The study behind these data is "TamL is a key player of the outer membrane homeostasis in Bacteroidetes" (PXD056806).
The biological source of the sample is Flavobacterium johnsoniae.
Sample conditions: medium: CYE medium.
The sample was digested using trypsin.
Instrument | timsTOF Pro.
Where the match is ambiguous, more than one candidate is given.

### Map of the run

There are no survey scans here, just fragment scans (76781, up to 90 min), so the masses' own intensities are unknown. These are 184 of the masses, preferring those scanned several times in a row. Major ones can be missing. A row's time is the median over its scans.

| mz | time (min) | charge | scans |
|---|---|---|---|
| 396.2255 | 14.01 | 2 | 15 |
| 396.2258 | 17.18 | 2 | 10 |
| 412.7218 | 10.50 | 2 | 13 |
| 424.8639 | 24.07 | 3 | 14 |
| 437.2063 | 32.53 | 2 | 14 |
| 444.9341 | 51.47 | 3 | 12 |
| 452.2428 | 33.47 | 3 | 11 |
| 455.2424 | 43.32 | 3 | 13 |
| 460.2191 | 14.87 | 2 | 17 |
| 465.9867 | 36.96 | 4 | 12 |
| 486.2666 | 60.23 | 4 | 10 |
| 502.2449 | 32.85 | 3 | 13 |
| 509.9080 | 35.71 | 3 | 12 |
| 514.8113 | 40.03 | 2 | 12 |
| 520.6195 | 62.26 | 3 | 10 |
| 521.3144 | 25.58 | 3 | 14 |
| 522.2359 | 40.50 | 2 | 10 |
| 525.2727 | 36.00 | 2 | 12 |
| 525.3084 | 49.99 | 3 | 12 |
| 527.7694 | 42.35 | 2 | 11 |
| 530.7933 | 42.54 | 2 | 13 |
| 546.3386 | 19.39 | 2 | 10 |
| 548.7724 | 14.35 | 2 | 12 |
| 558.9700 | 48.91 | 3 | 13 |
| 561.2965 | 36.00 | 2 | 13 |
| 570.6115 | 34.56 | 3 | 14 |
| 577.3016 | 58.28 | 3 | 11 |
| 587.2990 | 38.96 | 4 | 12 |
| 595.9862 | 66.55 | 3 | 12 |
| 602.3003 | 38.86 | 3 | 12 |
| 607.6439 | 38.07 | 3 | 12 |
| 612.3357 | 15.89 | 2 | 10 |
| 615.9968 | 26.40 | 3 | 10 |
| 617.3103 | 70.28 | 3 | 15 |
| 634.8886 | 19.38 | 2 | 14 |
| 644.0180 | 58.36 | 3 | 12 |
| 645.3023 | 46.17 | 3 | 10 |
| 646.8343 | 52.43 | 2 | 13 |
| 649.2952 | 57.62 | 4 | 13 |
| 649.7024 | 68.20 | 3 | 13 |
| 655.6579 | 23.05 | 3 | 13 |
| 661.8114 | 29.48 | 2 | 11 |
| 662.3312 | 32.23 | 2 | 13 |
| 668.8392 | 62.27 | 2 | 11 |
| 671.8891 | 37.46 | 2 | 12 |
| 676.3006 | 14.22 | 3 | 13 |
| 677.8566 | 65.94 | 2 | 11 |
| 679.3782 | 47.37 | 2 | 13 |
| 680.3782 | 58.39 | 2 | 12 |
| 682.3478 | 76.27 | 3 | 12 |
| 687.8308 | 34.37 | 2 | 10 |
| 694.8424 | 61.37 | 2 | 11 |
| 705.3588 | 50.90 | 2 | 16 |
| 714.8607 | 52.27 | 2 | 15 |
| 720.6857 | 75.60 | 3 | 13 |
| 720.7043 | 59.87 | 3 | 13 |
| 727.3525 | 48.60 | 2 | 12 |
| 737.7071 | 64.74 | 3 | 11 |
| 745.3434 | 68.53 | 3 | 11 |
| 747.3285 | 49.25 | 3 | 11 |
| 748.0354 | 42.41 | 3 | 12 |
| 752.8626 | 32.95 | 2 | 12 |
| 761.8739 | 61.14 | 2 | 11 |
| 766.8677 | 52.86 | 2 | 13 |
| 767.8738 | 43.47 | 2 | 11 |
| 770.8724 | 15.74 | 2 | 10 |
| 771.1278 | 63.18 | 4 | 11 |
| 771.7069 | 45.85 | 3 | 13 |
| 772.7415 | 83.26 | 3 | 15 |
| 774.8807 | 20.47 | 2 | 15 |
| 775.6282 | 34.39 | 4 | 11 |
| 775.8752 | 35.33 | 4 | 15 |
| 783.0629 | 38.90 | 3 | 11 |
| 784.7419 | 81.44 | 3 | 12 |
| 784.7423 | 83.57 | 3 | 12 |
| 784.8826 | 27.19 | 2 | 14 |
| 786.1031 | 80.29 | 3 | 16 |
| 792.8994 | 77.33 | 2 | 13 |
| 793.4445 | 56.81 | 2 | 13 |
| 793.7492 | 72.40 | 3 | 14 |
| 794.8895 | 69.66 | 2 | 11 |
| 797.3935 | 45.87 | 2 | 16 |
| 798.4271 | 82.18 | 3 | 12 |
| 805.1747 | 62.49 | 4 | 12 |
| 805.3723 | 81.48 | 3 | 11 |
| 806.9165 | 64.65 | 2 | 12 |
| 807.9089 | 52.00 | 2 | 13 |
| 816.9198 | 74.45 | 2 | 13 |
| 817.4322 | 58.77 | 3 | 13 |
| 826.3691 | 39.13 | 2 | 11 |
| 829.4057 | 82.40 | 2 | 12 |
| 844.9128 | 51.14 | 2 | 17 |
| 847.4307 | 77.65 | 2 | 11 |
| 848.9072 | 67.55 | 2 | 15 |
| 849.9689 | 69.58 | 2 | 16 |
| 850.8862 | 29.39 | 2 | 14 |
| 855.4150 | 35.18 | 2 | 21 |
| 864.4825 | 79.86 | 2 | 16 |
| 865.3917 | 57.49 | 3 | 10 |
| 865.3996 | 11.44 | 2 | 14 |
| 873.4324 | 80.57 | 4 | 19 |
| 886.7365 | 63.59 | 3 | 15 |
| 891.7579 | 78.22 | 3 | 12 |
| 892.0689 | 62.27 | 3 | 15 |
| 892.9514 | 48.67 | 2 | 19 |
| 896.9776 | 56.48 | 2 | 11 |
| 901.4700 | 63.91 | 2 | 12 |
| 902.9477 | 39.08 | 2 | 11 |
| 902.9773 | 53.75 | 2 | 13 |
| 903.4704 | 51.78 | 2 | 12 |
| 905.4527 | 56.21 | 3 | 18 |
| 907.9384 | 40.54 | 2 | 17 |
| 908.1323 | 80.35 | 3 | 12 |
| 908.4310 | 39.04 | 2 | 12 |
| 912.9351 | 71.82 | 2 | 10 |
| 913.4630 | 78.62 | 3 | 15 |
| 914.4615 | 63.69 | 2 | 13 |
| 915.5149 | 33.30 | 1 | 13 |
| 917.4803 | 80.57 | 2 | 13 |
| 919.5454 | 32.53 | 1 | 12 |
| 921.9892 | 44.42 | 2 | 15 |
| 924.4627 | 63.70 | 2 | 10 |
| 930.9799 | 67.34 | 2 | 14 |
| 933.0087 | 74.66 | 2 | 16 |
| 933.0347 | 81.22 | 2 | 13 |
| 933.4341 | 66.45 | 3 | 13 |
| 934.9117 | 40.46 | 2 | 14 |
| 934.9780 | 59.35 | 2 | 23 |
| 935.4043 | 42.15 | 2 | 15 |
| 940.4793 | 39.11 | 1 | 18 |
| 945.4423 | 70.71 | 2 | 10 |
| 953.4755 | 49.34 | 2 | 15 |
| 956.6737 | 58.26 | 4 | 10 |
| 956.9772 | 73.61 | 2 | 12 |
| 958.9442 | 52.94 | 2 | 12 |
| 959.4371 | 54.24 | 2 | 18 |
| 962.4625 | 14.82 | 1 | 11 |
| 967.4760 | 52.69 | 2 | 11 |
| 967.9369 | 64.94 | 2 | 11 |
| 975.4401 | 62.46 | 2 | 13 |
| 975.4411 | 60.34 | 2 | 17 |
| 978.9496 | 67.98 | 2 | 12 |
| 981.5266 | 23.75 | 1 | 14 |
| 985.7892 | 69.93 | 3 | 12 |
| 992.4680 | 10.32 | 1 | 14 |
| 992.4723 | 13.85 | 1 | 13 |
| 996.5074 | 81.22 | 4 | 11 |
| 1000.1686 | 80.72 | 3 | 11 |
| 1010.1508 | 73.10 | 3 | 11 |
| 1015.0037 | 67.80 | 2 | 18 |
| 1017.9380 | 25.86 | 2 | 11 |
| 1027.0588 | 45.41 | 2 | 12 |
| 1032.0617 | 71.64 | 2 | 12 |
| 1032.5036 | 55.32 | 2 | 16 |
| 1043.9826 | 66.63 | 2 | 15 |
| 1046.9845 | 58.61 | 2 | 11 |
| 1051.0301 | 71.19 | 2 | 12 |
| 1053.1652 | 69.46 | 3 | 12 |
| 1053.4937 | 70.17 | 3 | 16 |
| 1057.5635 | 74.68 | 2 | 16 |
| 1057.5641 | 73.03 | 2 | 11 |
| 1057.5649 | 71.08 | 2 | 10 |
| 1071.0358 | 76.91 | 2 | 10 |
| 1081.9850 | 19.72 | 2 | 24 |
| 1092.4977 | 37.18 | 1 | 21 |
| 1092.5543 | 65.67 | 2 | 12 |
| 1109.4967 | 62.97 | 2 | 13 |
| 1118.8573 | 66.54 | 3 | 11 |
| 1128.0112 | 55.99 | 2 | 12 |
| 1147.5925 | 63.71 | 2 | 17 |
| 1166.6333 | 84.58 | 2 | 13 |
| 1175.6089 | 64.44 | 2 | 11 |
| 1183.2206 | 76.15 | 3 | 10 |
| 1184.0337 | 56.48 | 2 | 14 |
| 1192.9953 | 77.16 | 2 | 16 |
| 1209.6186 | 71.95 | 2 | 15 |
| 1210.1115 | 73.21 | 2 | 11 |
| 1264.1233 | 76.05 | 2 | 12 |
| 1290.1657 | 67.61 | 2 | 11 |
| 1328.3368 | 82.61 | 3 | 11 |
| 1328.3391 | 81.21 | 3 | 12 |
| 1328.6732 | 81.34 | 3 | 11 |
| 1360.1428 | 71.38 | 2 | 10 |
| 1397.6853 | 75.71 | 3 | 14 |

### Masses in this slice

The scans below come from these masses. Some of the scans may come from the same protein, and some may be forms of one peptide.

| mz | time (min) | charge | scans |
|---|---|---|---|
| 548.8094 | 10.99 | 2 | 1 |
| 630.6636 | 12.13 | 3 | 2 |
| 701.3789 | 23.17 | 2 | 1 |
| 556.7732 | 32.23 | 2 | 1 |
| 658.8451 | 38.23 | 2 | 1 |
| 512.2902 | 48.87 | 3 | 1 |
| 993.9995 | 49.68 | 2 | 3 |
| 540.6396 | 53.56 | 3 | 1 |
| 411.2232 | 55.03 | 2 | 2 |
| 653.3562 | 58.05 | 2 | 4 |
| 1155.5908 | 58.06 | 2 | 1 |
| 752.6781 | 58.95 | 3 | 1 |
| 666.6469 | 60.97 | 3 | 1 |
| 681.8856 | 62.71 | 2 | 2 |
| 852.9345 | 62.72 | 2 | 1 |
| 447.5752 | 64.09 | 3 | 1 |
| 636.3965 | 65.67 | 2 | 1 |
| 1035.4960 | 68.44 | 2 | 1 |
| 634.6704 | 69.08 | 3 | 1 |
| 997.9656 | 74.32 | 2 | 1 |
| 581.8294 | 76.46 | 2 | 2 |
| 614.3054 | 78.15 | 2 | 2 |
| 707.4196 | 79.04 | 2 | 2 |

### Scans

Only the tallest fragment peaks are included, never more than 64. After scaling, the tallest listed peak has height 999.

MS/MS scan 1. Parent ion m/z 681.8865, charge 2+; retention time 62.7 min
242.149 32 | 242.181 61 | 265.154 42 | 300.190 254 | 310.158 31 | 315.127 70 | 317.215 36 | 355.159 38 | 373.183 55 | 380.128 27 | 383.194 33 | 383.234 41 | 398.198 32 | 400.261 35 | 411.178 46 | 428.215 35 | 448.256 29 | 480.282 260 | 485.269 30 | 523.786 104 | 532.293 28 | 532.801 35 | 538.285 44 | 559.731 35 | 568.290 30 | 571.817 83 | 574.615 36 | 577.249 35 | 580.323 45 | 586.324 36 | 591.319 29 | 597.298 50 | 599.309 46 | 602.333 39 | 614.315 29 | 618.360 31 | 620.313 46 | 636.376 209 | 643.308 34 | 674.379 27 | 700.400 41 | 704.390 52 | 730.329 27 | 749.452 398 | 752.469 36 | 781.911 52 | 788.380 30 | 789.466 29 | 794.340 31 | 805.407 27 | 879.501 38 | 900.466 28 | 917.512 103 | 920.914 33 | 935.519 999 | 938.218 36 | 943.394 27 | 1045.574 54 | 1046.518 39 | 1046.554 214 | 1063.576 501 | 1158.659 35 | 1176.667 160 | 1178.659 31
Peaks accounted for: int IQ (242.15), b3 (300.19), int QGE (315.13), y3 (317.22), int IQGE (428.22), y4 (480.28), b5 (485.27), y10-NH3(2+) (523.79), y10(2+) (532.29), y11-NH3(2+) (580.32), b6-NH3 (597.30), b6 (614.32), y6 (636.38), y7 (749.45), y9-H2O (917.51), y9 (935.52), y10-H2O (1045.57), b10 (1046.55), y10 (1063.58), y11-H2O (1158.66), y11 (1176.67)
Interpretation: SVIQGEIGVYGIK (confidence 99%)

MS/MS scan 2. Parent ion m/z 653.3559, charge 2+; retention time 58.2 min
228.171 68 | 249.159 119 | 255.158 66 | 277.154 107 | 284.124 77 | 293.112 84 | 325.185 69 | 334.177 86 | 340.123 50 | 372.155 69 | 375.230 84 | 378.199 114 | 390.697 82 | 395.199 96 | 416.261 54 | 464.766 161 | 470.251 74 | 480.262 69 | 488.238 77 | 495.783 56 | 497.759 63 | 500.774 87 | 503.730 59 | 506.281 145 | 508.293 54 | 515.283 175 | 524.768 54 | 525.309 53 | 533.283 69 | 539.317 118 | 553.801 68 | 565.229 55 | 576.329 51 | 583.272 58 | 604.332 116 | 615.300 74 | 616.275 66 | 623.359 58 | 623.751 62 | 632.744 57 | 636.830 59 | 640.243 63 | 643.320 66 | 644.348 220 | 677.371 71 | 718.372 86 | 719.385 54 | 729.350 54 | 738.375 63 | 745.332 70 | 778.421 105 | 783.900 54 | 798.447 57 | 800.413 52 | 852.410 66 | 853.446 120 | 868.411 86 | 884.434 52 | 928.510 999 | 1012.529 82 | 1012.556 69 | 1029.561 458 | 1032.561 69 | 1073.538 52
Peaks accounted for: a2 (249.16), b2 (277.15), int PLN (325.19), b3 (378.20), y8(2+) (464.77), y9-H2O(2+) (506.28), y9(2+) (515.28), y5 (604.33), p-H2O(2+) (644.35), y6 (718.37), b7-NH3 (798.45), y8 (928.51), y9-NH3 (1012.53), y9 (1029.56)
Interpretation: YLTPLNIETNK (confidence 90%)

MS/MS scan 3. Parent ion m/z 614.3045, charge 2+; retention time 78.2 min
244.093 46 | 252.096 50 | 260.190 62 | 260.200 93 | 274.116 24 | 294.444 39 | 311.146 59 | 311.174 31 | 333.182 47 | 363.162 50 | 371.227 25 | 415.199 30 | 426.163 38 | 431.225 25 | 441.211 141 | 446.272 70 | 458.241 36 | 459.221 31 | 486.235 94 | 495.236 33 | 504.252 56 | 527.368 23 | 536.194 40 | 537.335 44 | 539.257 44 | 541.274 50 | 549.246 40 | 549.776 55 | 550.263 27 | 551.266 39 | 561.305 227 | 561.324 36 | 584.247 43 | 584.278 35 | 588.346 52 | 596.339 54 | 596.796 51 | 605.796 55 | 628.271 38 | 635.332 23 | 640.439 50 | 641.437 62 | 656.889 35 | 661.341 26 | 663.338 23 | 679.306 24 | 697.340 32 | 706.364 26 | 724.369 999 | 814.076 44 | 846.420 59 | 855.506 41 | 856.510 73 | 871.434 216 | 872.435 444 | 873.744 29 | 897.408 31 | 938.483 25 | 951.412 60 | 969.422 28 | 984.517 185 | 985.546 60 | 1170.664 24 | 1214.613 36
Peaks accounted for: b2 (244.09), y2 (260.20), int DWL (415.20), int FYD (426.16), y3 (446.27), b4-H2O (486.24), b4 (504.25), y8-NH3(2+) (541.27), y8(2+) (549.78), y4 (561.31), p-NH3(2+) (605.80), y5-H2O (706.36), y5 (724.37), y6 (871.43), y7 (984.52)
Interpretation: ENLFYDWLK (confidence 99%)

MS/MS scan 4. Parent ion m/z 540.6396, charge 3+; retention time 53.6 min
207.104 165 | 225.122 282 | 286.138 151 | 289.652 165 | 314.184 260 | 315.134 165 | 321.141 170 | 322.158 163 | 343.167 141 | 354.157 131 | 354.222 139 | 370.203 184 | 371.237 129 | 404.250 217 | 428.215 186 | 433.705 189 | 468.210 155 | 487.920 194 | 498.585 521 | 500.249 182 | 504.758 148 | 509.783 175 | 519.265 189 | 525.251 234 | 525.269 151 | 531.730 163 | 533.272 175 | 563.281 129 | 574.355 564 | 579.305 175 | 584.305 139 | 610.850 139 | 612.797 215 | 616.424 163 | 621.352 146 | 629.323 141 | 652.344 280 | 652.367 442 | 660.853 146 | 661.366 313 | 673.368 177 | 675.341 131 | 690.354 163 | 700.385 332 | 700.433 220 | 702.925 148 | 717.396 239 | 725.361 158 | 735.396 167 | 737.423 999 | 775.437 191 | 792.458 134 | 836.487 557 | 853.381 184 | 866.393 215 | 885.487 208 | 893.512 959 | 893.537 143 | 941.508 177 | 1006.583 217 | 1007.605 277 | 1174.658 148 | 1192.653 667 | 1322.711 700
Relative to scan 1, this peptide measures about 257.14 Da heavier. Moved by the same mass: that scan's y3 to 574.36 (y5 here), y4 to 737.42 (y6 here), y6 to 893.51 (y8 here), y7 to 1006.58 (y9 here), y9 to 1192.65 (y11 here).
Peaks accounted for: y3 (404.25), int IQGE (428.22), y5 (574.36), y12-NH3(2+) (652.34), y12(2+) (660.85), y13(2+) (717.40), y6 (737.42), y7 (836.49), y8 (893.51), y9 (1006.58), y11-H2O (1174.66), y11 (1192.65)
Interpretation: SVIQGEIGVYGIKEK (confidence 99%)

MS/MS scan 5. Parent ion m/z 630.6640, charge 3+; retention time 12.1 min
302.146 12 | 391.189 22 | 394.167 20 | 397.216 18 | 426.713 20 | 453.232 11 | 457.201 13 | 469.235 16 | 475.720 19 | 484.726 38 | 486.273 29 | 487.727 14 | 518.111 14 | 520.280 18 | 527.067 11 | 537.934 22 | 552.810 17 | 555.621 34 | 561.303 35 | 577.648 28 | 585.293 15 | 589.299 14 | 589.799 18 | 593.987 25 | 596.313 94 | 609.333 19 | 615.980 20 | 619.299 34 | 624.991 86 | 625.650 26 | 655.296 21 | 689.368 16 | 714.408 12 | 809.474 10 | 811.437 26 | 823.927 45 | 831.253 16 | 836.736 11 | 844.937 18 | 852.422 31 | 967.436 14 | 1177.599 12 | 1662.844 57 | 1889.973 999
Peaks accounted for: b7-NH3(2+) (397.22), y6(2+) (426.71), b4 (457.20), y7-NH3(2+) (475.72), y4 (561.30), b5 (585.29), y9(2+) (589.30), y9(2+) 13C (589.80), p-NH3(3+) (624.99), y5 (689.37), y6 (852.42), y7 (967.44), y9 (1177.60), y13 (1662.84), p (1889.97)
Interpretation: NIDNKKPIDYQEKER (confidence 99%)

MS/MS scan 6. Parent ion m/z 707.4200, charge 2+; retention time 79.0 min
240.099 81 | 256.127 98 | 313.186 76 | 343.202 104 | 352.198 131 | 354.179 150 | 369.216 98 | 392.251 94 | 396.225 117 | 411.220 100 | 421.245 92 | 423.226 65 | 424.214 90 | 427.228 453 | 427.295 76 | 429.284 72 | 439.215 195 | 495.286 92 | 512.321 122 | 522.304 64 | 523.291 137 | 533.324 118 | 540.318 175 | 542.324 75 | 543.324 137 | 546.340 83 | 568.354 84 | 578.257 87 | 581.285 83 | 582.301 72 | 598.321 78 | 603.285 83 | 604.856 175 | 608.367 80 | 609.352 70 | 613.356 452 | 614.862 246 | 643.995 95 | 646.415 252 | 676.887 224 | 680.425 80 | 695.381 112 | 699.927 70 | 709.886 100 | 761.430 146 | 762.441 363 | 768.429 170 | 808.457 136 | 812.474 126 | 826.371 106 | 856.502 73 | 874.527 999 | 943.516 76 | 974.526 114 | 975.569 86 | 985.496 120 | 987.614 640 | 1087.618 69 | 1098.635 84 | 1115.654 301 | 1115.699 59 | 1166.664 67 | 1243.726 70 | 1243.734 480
Peaks accounted for: b4 (427.23), a5 (512.32), b5-H2O (522.30), b5-NH3 (523.29), y5 (533.32), b5 (540.32), y11-H2O(2+) (613.36), y6 (646.42), y7 (761.43), b7 (768.43), y8-H2O (856.50), y8 (874.53), y9 (987.61), y10-NH3 (1098.64), y10 (1115.65), b11 (1166.66), y11 (1243.73)
Interpretation: AVQQLIDLLTATK (confidence 99%)

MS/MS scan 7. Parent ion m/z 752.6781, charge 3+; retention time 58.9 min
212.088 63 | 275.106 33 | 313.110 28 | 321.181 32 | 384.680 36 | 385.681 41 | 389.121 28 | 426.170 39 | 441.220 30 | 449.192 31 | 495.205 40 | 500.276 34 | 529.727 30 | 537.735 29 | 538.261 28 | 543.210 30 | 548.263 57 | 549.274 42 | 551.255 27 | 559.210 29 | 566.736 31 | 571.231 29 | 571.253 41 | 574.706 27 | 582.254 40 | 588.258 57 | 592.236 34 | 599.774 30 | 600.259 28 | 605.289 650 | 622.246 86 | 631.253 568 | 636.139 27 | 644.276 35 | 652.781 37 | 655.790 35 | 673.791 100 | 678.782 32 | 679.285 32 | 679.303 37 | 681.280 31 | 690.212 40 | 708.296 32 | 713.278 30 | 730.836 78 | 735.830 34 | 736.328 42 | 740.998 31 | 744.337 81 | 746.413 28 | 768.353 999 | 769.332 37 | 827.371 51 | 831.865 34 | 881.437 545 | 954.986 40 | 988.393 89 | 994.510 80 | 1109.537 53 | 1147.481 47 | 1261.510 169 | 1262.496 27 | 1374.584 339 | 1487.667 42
Peaks accounted for: -
Interpretation: no confident match
A peptide near this m/z would explain some peaks: LDHSEGSFDSADLIYGGDTQK [z=3] - y5 (548.26), b5 (582.25), y6 (605.29), y7 (768.35), y8 (881.44), b13 (1374.58), b14 (1487.67)

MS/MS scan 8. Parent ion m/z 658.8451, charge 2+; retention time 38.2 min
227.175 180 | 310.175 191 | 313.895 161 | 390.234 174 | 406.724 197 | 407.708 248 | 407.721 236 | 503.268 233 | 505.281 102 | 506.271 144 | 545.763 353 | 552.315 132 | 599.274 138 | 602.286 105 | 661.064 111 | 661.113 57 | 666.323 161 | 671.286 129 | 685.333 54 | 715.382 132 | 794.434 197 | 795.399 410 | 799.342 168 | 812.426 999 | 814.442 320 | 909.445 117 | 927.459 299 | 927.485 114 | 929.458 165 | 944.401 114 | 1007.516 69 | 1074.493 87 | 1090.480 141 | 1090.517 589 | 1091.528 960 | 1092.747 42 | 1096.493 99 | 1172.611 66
Peaks accounted for: b2 (227.18), y2 (310.18), b3 (390.23), y6(2+) (406.72), y8(2+) (545.76), y4 (552.32), int PYKNY (666.32), y5 (715.38), y6-NH3 (795.40), y6 (812.43), y7-H2O (909.45), y7 (927.46), b8 (1007.52), y8 (1090.52)
Interpretation: LIYDPYKNYK (confidence 99%)

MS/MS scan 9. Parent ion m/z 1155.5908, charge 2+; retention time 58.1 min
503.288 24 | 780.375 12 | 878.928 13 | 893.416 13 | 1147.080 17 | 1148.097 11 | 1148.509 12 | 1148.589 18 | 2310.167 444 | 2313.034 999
Peaks accounted for: y4 (503.29), y15(2+) (878.93), b8-NH3 (893.42), p-NH3(2+) (1147.08), p (2310.17)
Interpretation: QTNPIQNNTLENNNIVLDQK (confidence 60%); alternatively another sequence or form (confidence 40%)

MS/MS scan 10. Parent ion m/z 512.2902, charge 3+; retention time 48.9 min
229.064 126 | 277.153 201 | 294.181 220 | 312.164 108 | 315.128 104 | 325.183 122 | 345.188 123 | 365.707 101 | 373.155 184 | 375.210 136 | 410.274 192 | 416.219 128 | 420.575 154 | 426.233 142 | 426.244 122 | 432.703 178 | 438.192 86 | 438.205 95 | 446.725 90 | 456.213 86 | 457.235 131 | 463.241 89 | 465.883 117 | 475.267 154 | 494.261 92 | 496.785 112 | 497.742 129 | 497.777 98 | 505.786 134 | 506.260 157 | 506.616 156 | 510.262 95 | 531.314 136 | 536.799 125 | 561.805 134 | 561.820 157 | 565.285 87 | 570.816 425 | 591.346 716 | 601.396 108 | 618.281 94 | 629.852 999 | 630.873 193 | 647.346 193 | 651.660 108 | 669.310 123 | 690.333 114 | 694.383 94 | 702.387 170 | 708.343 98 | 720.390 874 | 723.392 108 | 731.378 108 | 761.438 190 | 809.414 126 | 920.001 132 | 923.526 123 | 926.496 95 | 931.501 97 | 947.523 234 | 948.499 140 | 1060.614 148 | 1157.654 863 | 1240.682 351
Against scan 2, the neutral mass is about 229.15 Da heavier. Shared peaks include that scan's b2. Shifted by that mass, divided by the ion's charge: scan 2's y6 to 947.52 (y8 here), y8 to 1157.65 (y10 here), y9(2+) to 629.85 (y11(2+) here).
Peaks accounted for: b2 (277.15), int TPLN (426.23), p-NH3(3+) (506.62), y10-NH3(2+) (570.82), y5 (591.35), y11(2+) (629.85), b6 (702.39), y6 (720.39), b8-H2O (926.50), y8 (947.52), y9 (1060.61), y10 (1157.65), y11-H2O (1240.68)
Interpretation: YLTPLNIETNKTK (confidence 99%)

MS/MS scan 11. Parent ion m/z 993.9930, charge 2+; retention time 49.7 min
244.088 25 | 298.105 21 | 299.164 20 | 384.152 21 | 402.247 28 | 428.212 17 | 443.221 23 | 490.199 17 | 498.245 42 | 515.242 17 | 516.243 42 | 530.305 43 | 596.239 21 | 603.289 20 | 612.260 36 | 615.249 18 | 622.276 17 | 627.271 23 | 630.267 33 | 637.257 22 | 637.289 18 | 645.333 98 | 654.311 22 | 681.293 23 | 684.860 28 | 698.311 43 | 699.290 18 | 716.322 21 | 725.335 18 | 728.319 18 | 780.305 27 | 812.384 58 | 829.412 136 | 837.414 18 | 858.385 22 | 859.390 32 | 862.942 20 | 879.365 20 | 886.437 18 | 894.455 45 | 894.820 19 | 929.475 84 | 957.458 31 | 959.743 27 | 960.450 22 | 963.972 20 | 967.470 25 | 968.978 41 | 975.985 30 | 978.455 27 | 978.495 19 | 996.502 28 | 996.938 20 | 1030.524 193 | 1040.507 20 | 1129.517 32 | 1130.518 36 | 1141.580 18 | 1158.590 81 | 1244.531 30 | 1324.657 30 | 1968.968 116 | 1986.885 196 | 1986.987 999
Peaks accounted for: y3 (402.25), b4 (428.21), b5 (515.24), y4 (530.31), y5 (645.33), y12-NH3(2+) (684.86), b7-H2O (698.31), b7-NH3 (699.29), b7 (716.32), b8-NH3 (812.38), b8 (829.41), y15(2+) (837.41), y8 (929.48), b9 (957.46), y9 (1030.52), b10-H2O (1040.51), y10-NH3 (1141.58), y10 (1158.59), b13-H2O (1324.66), p (1986.99)
Interpretation: EAINSSNIQTGNLDQNLR (confidence 99%)

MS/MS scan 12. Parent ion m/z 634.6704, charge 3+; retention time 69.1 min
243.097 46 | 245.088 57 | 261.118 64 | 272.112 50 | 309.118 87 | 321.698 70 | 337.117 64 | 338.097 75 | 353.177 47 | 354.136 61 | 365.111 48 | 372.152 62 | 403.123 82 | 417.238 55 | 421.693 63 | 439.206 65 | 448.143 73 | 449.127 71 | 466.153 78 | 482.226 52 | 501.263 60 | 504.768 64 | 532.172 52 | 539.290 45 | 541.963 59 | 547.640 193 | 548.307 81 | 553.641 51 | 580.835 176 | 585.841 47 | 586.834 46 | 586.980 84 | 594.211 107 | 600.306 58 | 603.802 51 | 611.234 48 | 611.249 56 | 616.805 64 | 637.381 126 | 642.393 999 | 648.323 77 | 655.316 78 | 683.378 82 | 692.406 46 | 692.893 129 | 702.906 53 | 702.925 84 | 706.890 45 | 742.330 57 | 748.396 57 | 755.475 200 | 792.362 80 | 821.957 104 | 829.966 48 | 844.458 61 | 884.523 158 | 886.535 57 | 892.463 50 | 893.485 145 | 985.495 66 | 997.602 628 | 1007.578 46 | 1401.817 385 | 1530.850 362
Peaks accounted for: y5(2+) (321.70), b3-H2O (354.14), b3 (372.15), y3 (417.24), y13(3+) (553.64), y9(2+) (580.84), b5-H2O (611.25), y10(2+) (637.38), y5 (642.39), y11-H2O(2+) (692.41), y11-NH3(2+) (692.89), b6 (742.33), y6 (755.48), y13(2+) (829.97), y7 (884.52), y8 (997.60), y11 (1401.82), y12 (1530.85)
Interpretation: ENQEQLYLEIPKLER (confidence 99%)

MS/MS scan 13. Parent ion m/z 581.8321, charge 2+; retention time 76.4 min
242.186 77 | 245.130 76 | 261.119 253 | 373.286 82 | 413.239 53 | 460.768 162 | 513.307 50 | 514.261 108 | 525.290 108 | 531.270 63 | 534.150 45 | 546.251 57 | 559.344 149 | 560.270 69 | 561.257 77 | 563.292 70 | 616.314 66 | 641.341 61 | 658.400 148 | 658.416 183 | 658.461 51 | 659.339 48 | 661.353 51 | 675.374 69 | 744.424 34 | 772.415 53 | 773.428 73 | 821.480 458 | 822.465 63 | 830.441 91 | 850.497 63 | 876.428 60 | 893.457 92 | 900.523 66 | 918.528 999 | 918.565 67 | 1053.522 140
Peaks accounted for: y2-H2O (242.19), b2 (245.13), y3 (373.29), int ADLL (413.24), y9(2+) (525.29), y5 (559.34), y6 (658.42), int PYVADL (659.34), y7 (821.48), y8-H2O (900.52), y8 (918.53)
Interpretation: LMPYVADLLK (confidence 99%)

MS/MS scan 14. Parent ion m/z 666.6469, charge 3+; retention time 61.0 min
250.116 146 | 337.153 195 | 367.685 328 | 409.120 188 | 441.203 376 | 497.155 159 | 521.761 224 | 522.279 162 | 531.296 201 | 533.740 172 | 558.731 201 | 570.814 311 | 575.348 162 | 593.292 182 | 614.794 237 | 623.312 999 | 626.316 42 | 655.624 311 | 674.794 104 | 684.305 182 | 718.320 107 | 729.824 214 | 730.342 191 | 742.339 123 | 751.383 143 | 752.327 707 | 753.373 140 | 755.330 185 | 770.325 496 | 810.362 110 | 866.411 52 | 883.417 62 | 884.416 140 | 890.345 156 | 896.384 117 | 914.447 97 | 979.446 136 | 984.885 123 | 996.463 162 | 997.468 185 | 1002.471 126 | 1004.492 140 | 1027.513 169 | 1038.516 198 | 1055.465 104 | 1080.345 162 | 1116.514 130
Peaks accounted for: b9-H2O(2+) (533.74), y10(2+) (614.79), y5 (623.31), b12-H2O(2+) (729.82), a6 (742.34), y6 (751.38), b6-H2O (752.33), b6 (770.33), b7 (883.42), y7 (914.45), b8-H2O (979.45), b8 (997.47)
Interpretation: KYDFESINSYQTFAER (confidence 90%)

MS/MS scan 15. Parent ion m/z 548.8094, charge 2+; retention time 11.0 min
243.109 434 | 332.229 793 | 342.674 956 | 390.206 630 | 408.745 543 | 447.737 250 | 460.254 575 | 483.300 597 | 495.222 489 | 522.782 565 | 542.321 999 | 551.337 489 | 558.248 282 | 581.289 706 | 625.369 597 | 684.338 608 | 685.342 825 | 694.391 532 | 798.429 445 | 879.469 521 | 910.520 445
Peaks accounted for: y6(2+) (342.67), y7-H2O(2+) (390.21), y4 (460.25), y6 (684.34), b8 (879.47), y8 (910.52)
Interpretation: SVLIHSQNAK (confidence 45%); alternatively SVLLHSQNAK (confidence 45%)
I/L variants: identical fragment masses.

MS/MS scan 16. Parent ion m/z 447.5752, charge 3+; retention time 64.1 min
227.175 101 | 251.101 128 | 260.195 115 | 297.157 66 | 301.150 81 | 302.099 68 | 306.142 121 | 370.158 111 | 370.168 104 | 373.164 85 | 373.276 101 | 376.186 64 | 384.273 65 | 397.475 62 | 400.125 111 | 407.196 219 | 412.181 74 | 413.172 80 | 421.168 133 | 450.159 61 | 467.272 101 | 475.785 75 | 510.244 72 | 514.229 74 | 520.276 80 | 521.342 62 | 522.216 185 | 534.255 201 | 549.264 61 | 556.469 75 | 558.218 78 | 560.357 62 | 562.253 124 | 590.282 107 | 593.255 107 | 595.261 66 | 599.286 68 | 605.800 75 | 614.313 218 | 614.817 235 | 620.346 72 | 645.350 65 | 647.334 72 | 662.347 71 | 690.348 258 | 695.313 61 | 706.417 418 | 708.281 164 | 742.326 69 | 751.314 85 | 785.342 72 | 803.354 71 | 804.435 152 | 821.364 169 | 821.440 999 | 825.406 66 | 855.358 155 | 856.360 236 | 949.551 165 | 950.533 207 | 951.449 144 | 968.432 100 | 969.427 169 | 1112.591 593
Peaks accounted for: y2 (260.20), int DAD (302.10), y3 (373.28), int DFL (376.19), b4 (520.28), int DYKD (522.22), y10-NH3(2+) (605.80), y10(2+) (614.31), y10(2+) 13C (614.82), y6 (706.42), b7-H2O (803.35), b7 (821.36), y7 (821.44), b8 (968.43), y9 (1112.59)
Interpretation: IDYKDADFLLK (confidence 99%)

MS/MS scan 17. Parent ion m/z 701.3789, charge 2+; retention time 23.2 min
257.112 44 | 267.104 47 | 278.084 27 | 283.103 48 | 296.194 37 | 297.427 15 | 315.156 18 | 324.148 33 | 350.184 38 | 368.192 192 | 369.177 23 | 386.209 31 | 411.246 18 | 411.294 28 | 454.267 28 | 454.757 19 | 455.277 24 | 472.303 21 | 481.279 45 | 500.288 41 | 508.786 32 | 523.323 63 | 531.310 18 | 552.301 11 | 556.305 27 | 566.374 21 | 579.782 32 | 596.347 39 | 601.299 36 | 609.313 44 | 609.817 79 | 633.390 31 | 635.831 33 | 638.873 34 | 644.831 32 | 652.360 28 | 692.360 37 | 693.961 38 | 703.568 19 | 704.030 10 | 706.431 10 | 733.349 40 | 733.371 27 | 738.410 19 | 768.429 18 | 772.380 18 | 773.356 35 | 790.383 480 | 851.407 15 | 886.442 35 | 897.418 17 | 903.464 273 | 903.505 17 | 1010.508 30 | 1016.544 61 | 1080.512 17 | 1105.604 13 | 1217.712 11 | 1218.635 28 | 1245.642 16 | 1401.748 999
Peaks accounted for: b4-H2O (368.19), b4-NH3 (369.18), b4 (386.21), b5-H2O (481.28), y9(2+) (508.79), y4 (531.31), y10(2+) (552.30), y11(2+) (609.31), y12-H2O(2+) (635.83), y12(2+) (644.83), b7-NH3 (652.36), p-H2O(2+) (692.36), y6 (733.35), b8-H2O (738.41), y7-H2O (772.38), y7-NH3 (773.36), y7 (790.38), y8-NH3 (886.44), y8 (903.46), y9 (1016.54), p (1401.75)
Interpretation: IANSLLGSDNNKR (confidence 99%)

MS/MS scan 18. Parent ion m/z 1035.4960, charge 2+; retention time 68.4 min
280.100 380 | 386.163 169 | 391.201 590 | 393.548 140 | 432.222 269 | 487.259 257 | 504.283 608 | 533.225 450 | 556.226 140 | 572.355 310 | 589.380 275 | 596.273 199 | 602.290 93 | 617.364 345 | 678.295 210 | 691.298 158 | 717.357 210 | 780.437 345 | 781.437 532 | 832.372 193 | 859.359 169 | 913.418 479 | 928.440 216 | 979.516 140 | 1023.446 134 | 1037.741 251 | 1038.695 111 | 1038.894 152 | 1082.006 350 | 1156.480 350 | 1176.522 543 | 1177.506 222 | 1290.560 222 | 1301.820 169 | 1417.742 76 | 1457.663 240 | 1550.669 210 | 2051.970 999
Peaks accounted for: b3 (391.20), y4 (432.22), b4-NH3 (487.26), b4 (504.28), b5 (617.36), y7 (717.36), b6 (780.44), y8 (832.37), y16-NH3(2+) (913.42), y11 (1176.52), y12 (1290.56)
Interpretation: NIYLIYNTENDGLDAGER (confidence 90%)

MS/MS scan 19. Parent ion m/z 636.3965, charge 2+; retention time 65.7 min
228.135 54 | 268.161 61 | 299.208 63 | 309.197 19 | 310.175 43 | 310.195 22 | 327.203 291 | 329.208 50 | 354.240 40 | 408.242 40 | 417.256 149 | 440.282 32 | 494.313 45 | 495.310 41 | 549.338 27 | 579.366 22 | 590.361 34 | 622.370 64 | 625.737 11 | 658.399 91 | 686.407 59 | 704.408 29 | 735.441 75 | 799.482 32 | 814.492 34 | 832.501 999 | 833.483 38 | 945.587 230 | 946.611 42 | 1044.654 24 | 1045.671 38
Peaks accounted for: b2 (228.14), a3 (299.21), b3-H2O (309.20), b3-NH3 (310.18), b3 (327.20), y8-NH3(2+) (408.24), b4 (440.28), y4 (494.31), int PLGAPL (549.34), y11(2+) (579.37), y6 (622.37), y7 (735.44), y8 (832.50), y9 (945.59), y10 (1044.65)
Interpretation: NLVIPLGAPLHK (confidence 99%)

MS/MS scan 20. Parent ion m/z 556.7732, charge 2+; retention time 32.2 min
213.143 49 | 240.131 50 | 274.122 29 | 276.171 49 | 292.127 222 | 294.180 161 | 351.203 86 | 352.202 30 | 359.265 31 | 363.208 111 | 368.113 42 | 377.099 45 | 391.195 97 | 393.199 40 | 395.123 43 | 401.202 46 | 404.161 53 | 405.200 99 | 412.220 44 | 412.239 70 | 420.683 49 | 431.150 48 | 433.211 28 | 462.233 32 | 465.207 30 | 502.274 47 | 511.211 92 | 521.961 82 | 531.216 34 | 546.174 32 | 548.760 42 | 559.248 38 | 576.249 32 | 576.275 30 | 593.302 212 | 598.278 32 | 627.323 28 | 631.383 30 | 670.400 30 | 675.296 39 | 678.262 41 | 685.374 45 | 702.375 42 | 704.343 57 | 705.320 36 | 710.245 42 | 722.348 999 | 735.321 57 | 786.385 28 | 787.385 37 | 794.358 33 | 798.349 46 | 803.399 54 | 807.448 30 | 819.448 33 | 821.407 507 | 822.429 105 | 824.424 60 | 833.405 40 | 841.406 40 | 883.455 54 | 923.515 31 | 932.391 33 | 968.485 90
Peaks accounted for: b3-H2O (274.12), y2-H2O (276.17), b3 (292.13), y2 (294.18), y3 (351.20), b4 (391.20), y4-NH3 (462.23), y5-NH3 (576.28), y5 (593.30), y6-H2O (704.34), y6-NH3 (705.32), y6 (722.35), y7-H2O (803.40), y7 (821.41), y8 (968.49)
Interpretation: SGFVENQGFK (confidence 99%)

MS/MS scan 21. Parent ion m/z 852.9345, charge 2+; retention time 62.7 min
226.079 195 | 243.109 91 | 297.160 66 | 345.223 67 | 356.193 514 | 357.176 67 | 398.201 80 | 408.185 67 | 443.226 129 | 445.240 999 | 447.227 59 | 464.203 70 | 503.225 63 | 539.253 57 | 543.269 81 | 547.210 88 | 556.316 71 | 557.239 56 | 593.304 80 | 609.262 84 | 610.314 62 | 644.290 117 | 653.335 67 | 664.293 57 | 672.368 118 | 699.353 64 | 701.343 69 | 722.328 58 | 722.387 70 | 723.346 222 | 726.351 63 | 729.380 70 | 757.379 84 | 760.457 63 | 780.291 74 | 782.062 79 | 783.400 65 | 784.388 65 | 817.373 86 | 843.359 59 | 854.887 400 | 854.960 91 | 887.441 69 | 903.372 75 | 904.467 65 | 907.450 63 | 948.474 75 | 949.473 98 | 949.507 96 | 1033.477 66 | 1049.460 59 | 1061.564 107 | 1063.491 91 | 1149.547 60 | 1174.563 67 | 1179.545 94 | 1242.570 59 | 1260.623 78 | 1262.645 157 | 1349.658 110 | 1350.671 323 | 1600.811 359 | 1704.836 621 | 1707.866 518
Peaks accounted for: b2-NH3 (226.08), b2 (243.11), b3 (356.19), int ENI (357.18), b4 (443.23), y4 (445.24), b5-H2O (539.25), b6 (644.29), y6 (672.37), b7 (757.38), y7-H2O (783.40), y7-NH3 (784.39), b8-NH3 (887.44), b8 (904.47), y8 (948.47), b9 (1033.48), y9 (1061.56), b11 (1260.62), y11 (1262.65), y12 (1349.66)
Interpretation: NQISNSIFENIPNSK (confidence 99%)

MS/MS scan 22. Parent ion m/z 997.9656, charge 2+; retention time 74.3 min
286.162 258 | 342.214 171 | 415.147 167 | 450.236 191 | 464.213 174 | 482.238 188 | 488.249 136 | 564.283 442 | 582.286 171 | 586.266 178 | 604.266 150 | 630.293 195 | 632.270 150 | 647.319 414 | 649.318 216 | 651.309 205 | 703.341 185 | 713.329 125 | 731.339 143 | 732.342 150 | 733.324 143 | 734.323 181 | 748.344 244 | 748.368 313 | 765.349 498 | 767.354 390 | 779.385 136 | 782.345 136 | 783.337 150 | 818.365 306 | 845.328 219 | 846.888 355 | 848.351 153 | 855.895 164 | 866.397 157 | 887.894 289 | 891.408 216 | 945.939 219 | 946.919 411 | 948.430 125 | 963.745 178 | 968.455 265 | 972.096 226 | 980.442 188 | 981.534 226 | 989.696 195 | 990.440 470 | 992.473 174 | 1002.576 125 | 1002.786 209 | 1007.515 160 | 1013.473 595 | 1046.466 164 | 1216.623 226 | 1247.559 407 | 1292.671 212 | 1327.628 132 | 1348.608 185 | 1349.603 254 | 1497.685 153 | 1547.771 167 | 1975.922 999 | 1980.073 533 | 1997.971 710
Peaks accounted for: y4 (450.24), int NTFT (464.21), b5-H2O (482.24), y5 (564.28), b6-NH3 (630.29), b6 (647.32), y6 (651.31), b7-NH3 (731.34), y13(2+) (748.34), b7 (748.37), y7 (765.35), b8-NH3 (818.37), y15-H2O(2+) (846.89), y15(2+) (855.90), y8 (866.40), y16(2+) (891.41), y9 (1013.47), y11 (1247.56), y12 (1348.61), y12 13C (1349.60)
Interpretation: NVANTFTSFFTNSNTSSR (confidence 99%)

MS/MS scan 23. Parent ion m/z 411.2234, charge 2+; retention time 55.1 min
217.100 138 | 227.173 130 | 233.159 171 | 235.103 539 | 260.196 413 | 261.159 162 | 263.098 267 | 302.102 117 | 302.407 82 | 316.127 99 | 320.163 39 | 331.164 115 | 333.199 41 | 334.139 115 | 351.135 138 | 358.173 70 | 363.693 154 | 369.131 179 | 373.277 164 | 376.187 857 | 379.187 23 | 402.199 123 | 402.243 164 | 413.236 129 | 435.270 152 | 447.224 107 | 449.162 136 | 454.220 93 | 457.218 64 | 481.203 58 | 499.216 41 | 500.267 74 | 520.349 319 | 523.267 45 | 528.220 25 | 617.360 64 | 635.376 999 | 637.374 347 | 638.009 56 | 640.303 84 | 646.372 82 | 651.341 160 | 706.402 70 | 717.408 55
Compared with scan 16, this peptide measures about 519.27 Da lighter. The peaks in common include that scan's y2, y3 and y6. Moved by the same mass: that scan's b8 to 449.16 (b4 here).
Peaks accounted for: y2 (260.20), b3 (302.10), int ADF (334.14), y3 (373.28), int DFL (376.19), int ADFL (447.22), b4 (449.16), y4 (520.35), y5-H2O (617.36), y5 (635.38), y6 (706.40)
Interpretation: DADFLLK (confidence 98%)

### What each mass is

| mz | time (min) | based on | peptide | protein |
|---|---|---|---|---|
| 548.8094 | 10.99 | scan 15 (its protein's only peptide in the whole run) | SVLIHSQNAK (I or L uncertain) | Ferredoxin (A0A1M5RCR9) (rests on one peptide) |
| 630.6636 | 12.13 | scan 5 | NIDNKKPIDYQEKER | Putative MetA-pathway of phenol degradation (A0A1M5NYD2) |
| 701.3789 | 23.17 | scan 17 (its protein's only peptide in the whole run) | IANSLLGSDNNKR | Mis12-Mtw1 protein family (A0A1M5KJC9) (rests on one peptide) |
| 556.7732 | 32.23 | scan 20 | SGFVENQGFK | Putative MetA-pathway of phenol degradation (A0A1M5NYD2) |
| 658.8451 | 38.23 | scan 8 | LIYDPYKNYK | Putative MetA-pathway of phenol degradation (A0A1M5NYD2) |
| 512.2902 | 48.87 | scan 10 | YLTPLNIETNKTK | rpsR |
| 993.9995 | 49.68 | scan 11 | EAINSSNIQTGNLDQNLR | Outer membrane protein beta-barrel domain-containing protein (A5FNV8) |
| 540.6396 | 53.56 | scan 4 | SVIQGEIGVYGIKEK | Putative MetA-pathway of phenol degradation (A0A1M5NYD2) |
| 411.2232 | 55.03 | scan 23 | DADFLLK | rpsR |
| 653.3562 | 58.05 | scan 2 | YLTPLNIETNK | rpsR |
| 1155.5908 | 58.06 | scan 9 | QTNPIQNNTLENNNIVLDQK (uncertain) | Outer membrane protein beta-barrel domain-containing protein (A5FNV8), if the peptide is right |
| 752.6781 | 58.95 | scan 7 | unknown | - |
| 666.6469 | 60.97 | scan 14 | KYDFESINSYQTFAER | GH3 auxin-responsive promoter (A0A1J7BTH4) |
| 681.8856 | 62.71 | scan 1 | SVIQGEIGVYGIK | Putative MetA-pathway of phenol degradation (A0A1M5NYD2) |
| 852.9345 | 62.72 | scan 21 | NQISNSIFENIPNSK | Outer membrane protein beta-barrel domain-containing protein (A5FNV8) |
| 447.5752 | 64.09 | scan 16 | IDYKDADFLLK | rpsR |
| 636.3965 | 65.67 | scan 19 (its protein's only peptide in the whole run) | NLVIPLGAPLHK | Na+/H+-dicarboxylate symporter (A0A1M5GHV8) (rests on one peptide) |
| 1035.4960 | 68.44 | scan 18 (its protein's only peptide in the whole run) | NIYLIYNTENDGLDAGER | PD-(D/E)XK endonuclease-like domain-containing protein (A5FM38) (rests on one peptide) |
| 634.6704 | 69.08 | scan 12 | ENQEQLYLEIPKLER | cAMP-binding domain of CRP or a regulatory subunit of cAMP-dependent protein kinases (A0A1M5FYL6) |
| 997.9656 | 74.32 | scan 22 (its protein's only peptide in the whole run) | NVANTFTSFFTNSNTSSR | Uncharacterized protein (A5FI91) (rests on one peptide) |
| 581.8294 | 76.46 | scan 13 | LMPYVADLLK | rpsR |
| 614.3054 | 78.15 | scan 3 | ENLFYDWLK | GH3 auxin-responsive promoter (A0A1J7BTH4) |
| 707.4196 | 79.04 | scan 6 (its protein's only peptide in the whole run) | AVQQLIDLLTATK | Fjoh_2403 (rests on one peptide) |

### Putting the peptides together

- Scans 1, 4, 5, 8 and 20: 5 peptides of Putative MetA-pathway of phenol degradation (SAMN05444388_105168, A0A1M5NYD2). These scans cover residues 55-69, 130-139, 235-244 and 312-326 of its 333 residues.
- Scans 2, 10, 13, 16 and 23: 5 peptides of Small ribosomal subunit protein bS18 (rpsR, A5FE76). These scans cover residues 18-30, 43-53 and 89-98 of its 98 residues.
- Scans 3 and 14: 2 peptides of GH3 auxin-responsive promoter (BKM63_09560, A0A1J7BTH4). These scans cover residues 51-66 and 467-475 of its 507 residues.
- Scans 11 and 21: 2 peptides of Outer membrane protein beta-barrel domain-containing protein (Fjoh_0072, A5FNV8). These scans cover residues 321-335 and 536-553 of its 658 residues. Scan 9 may belong here too.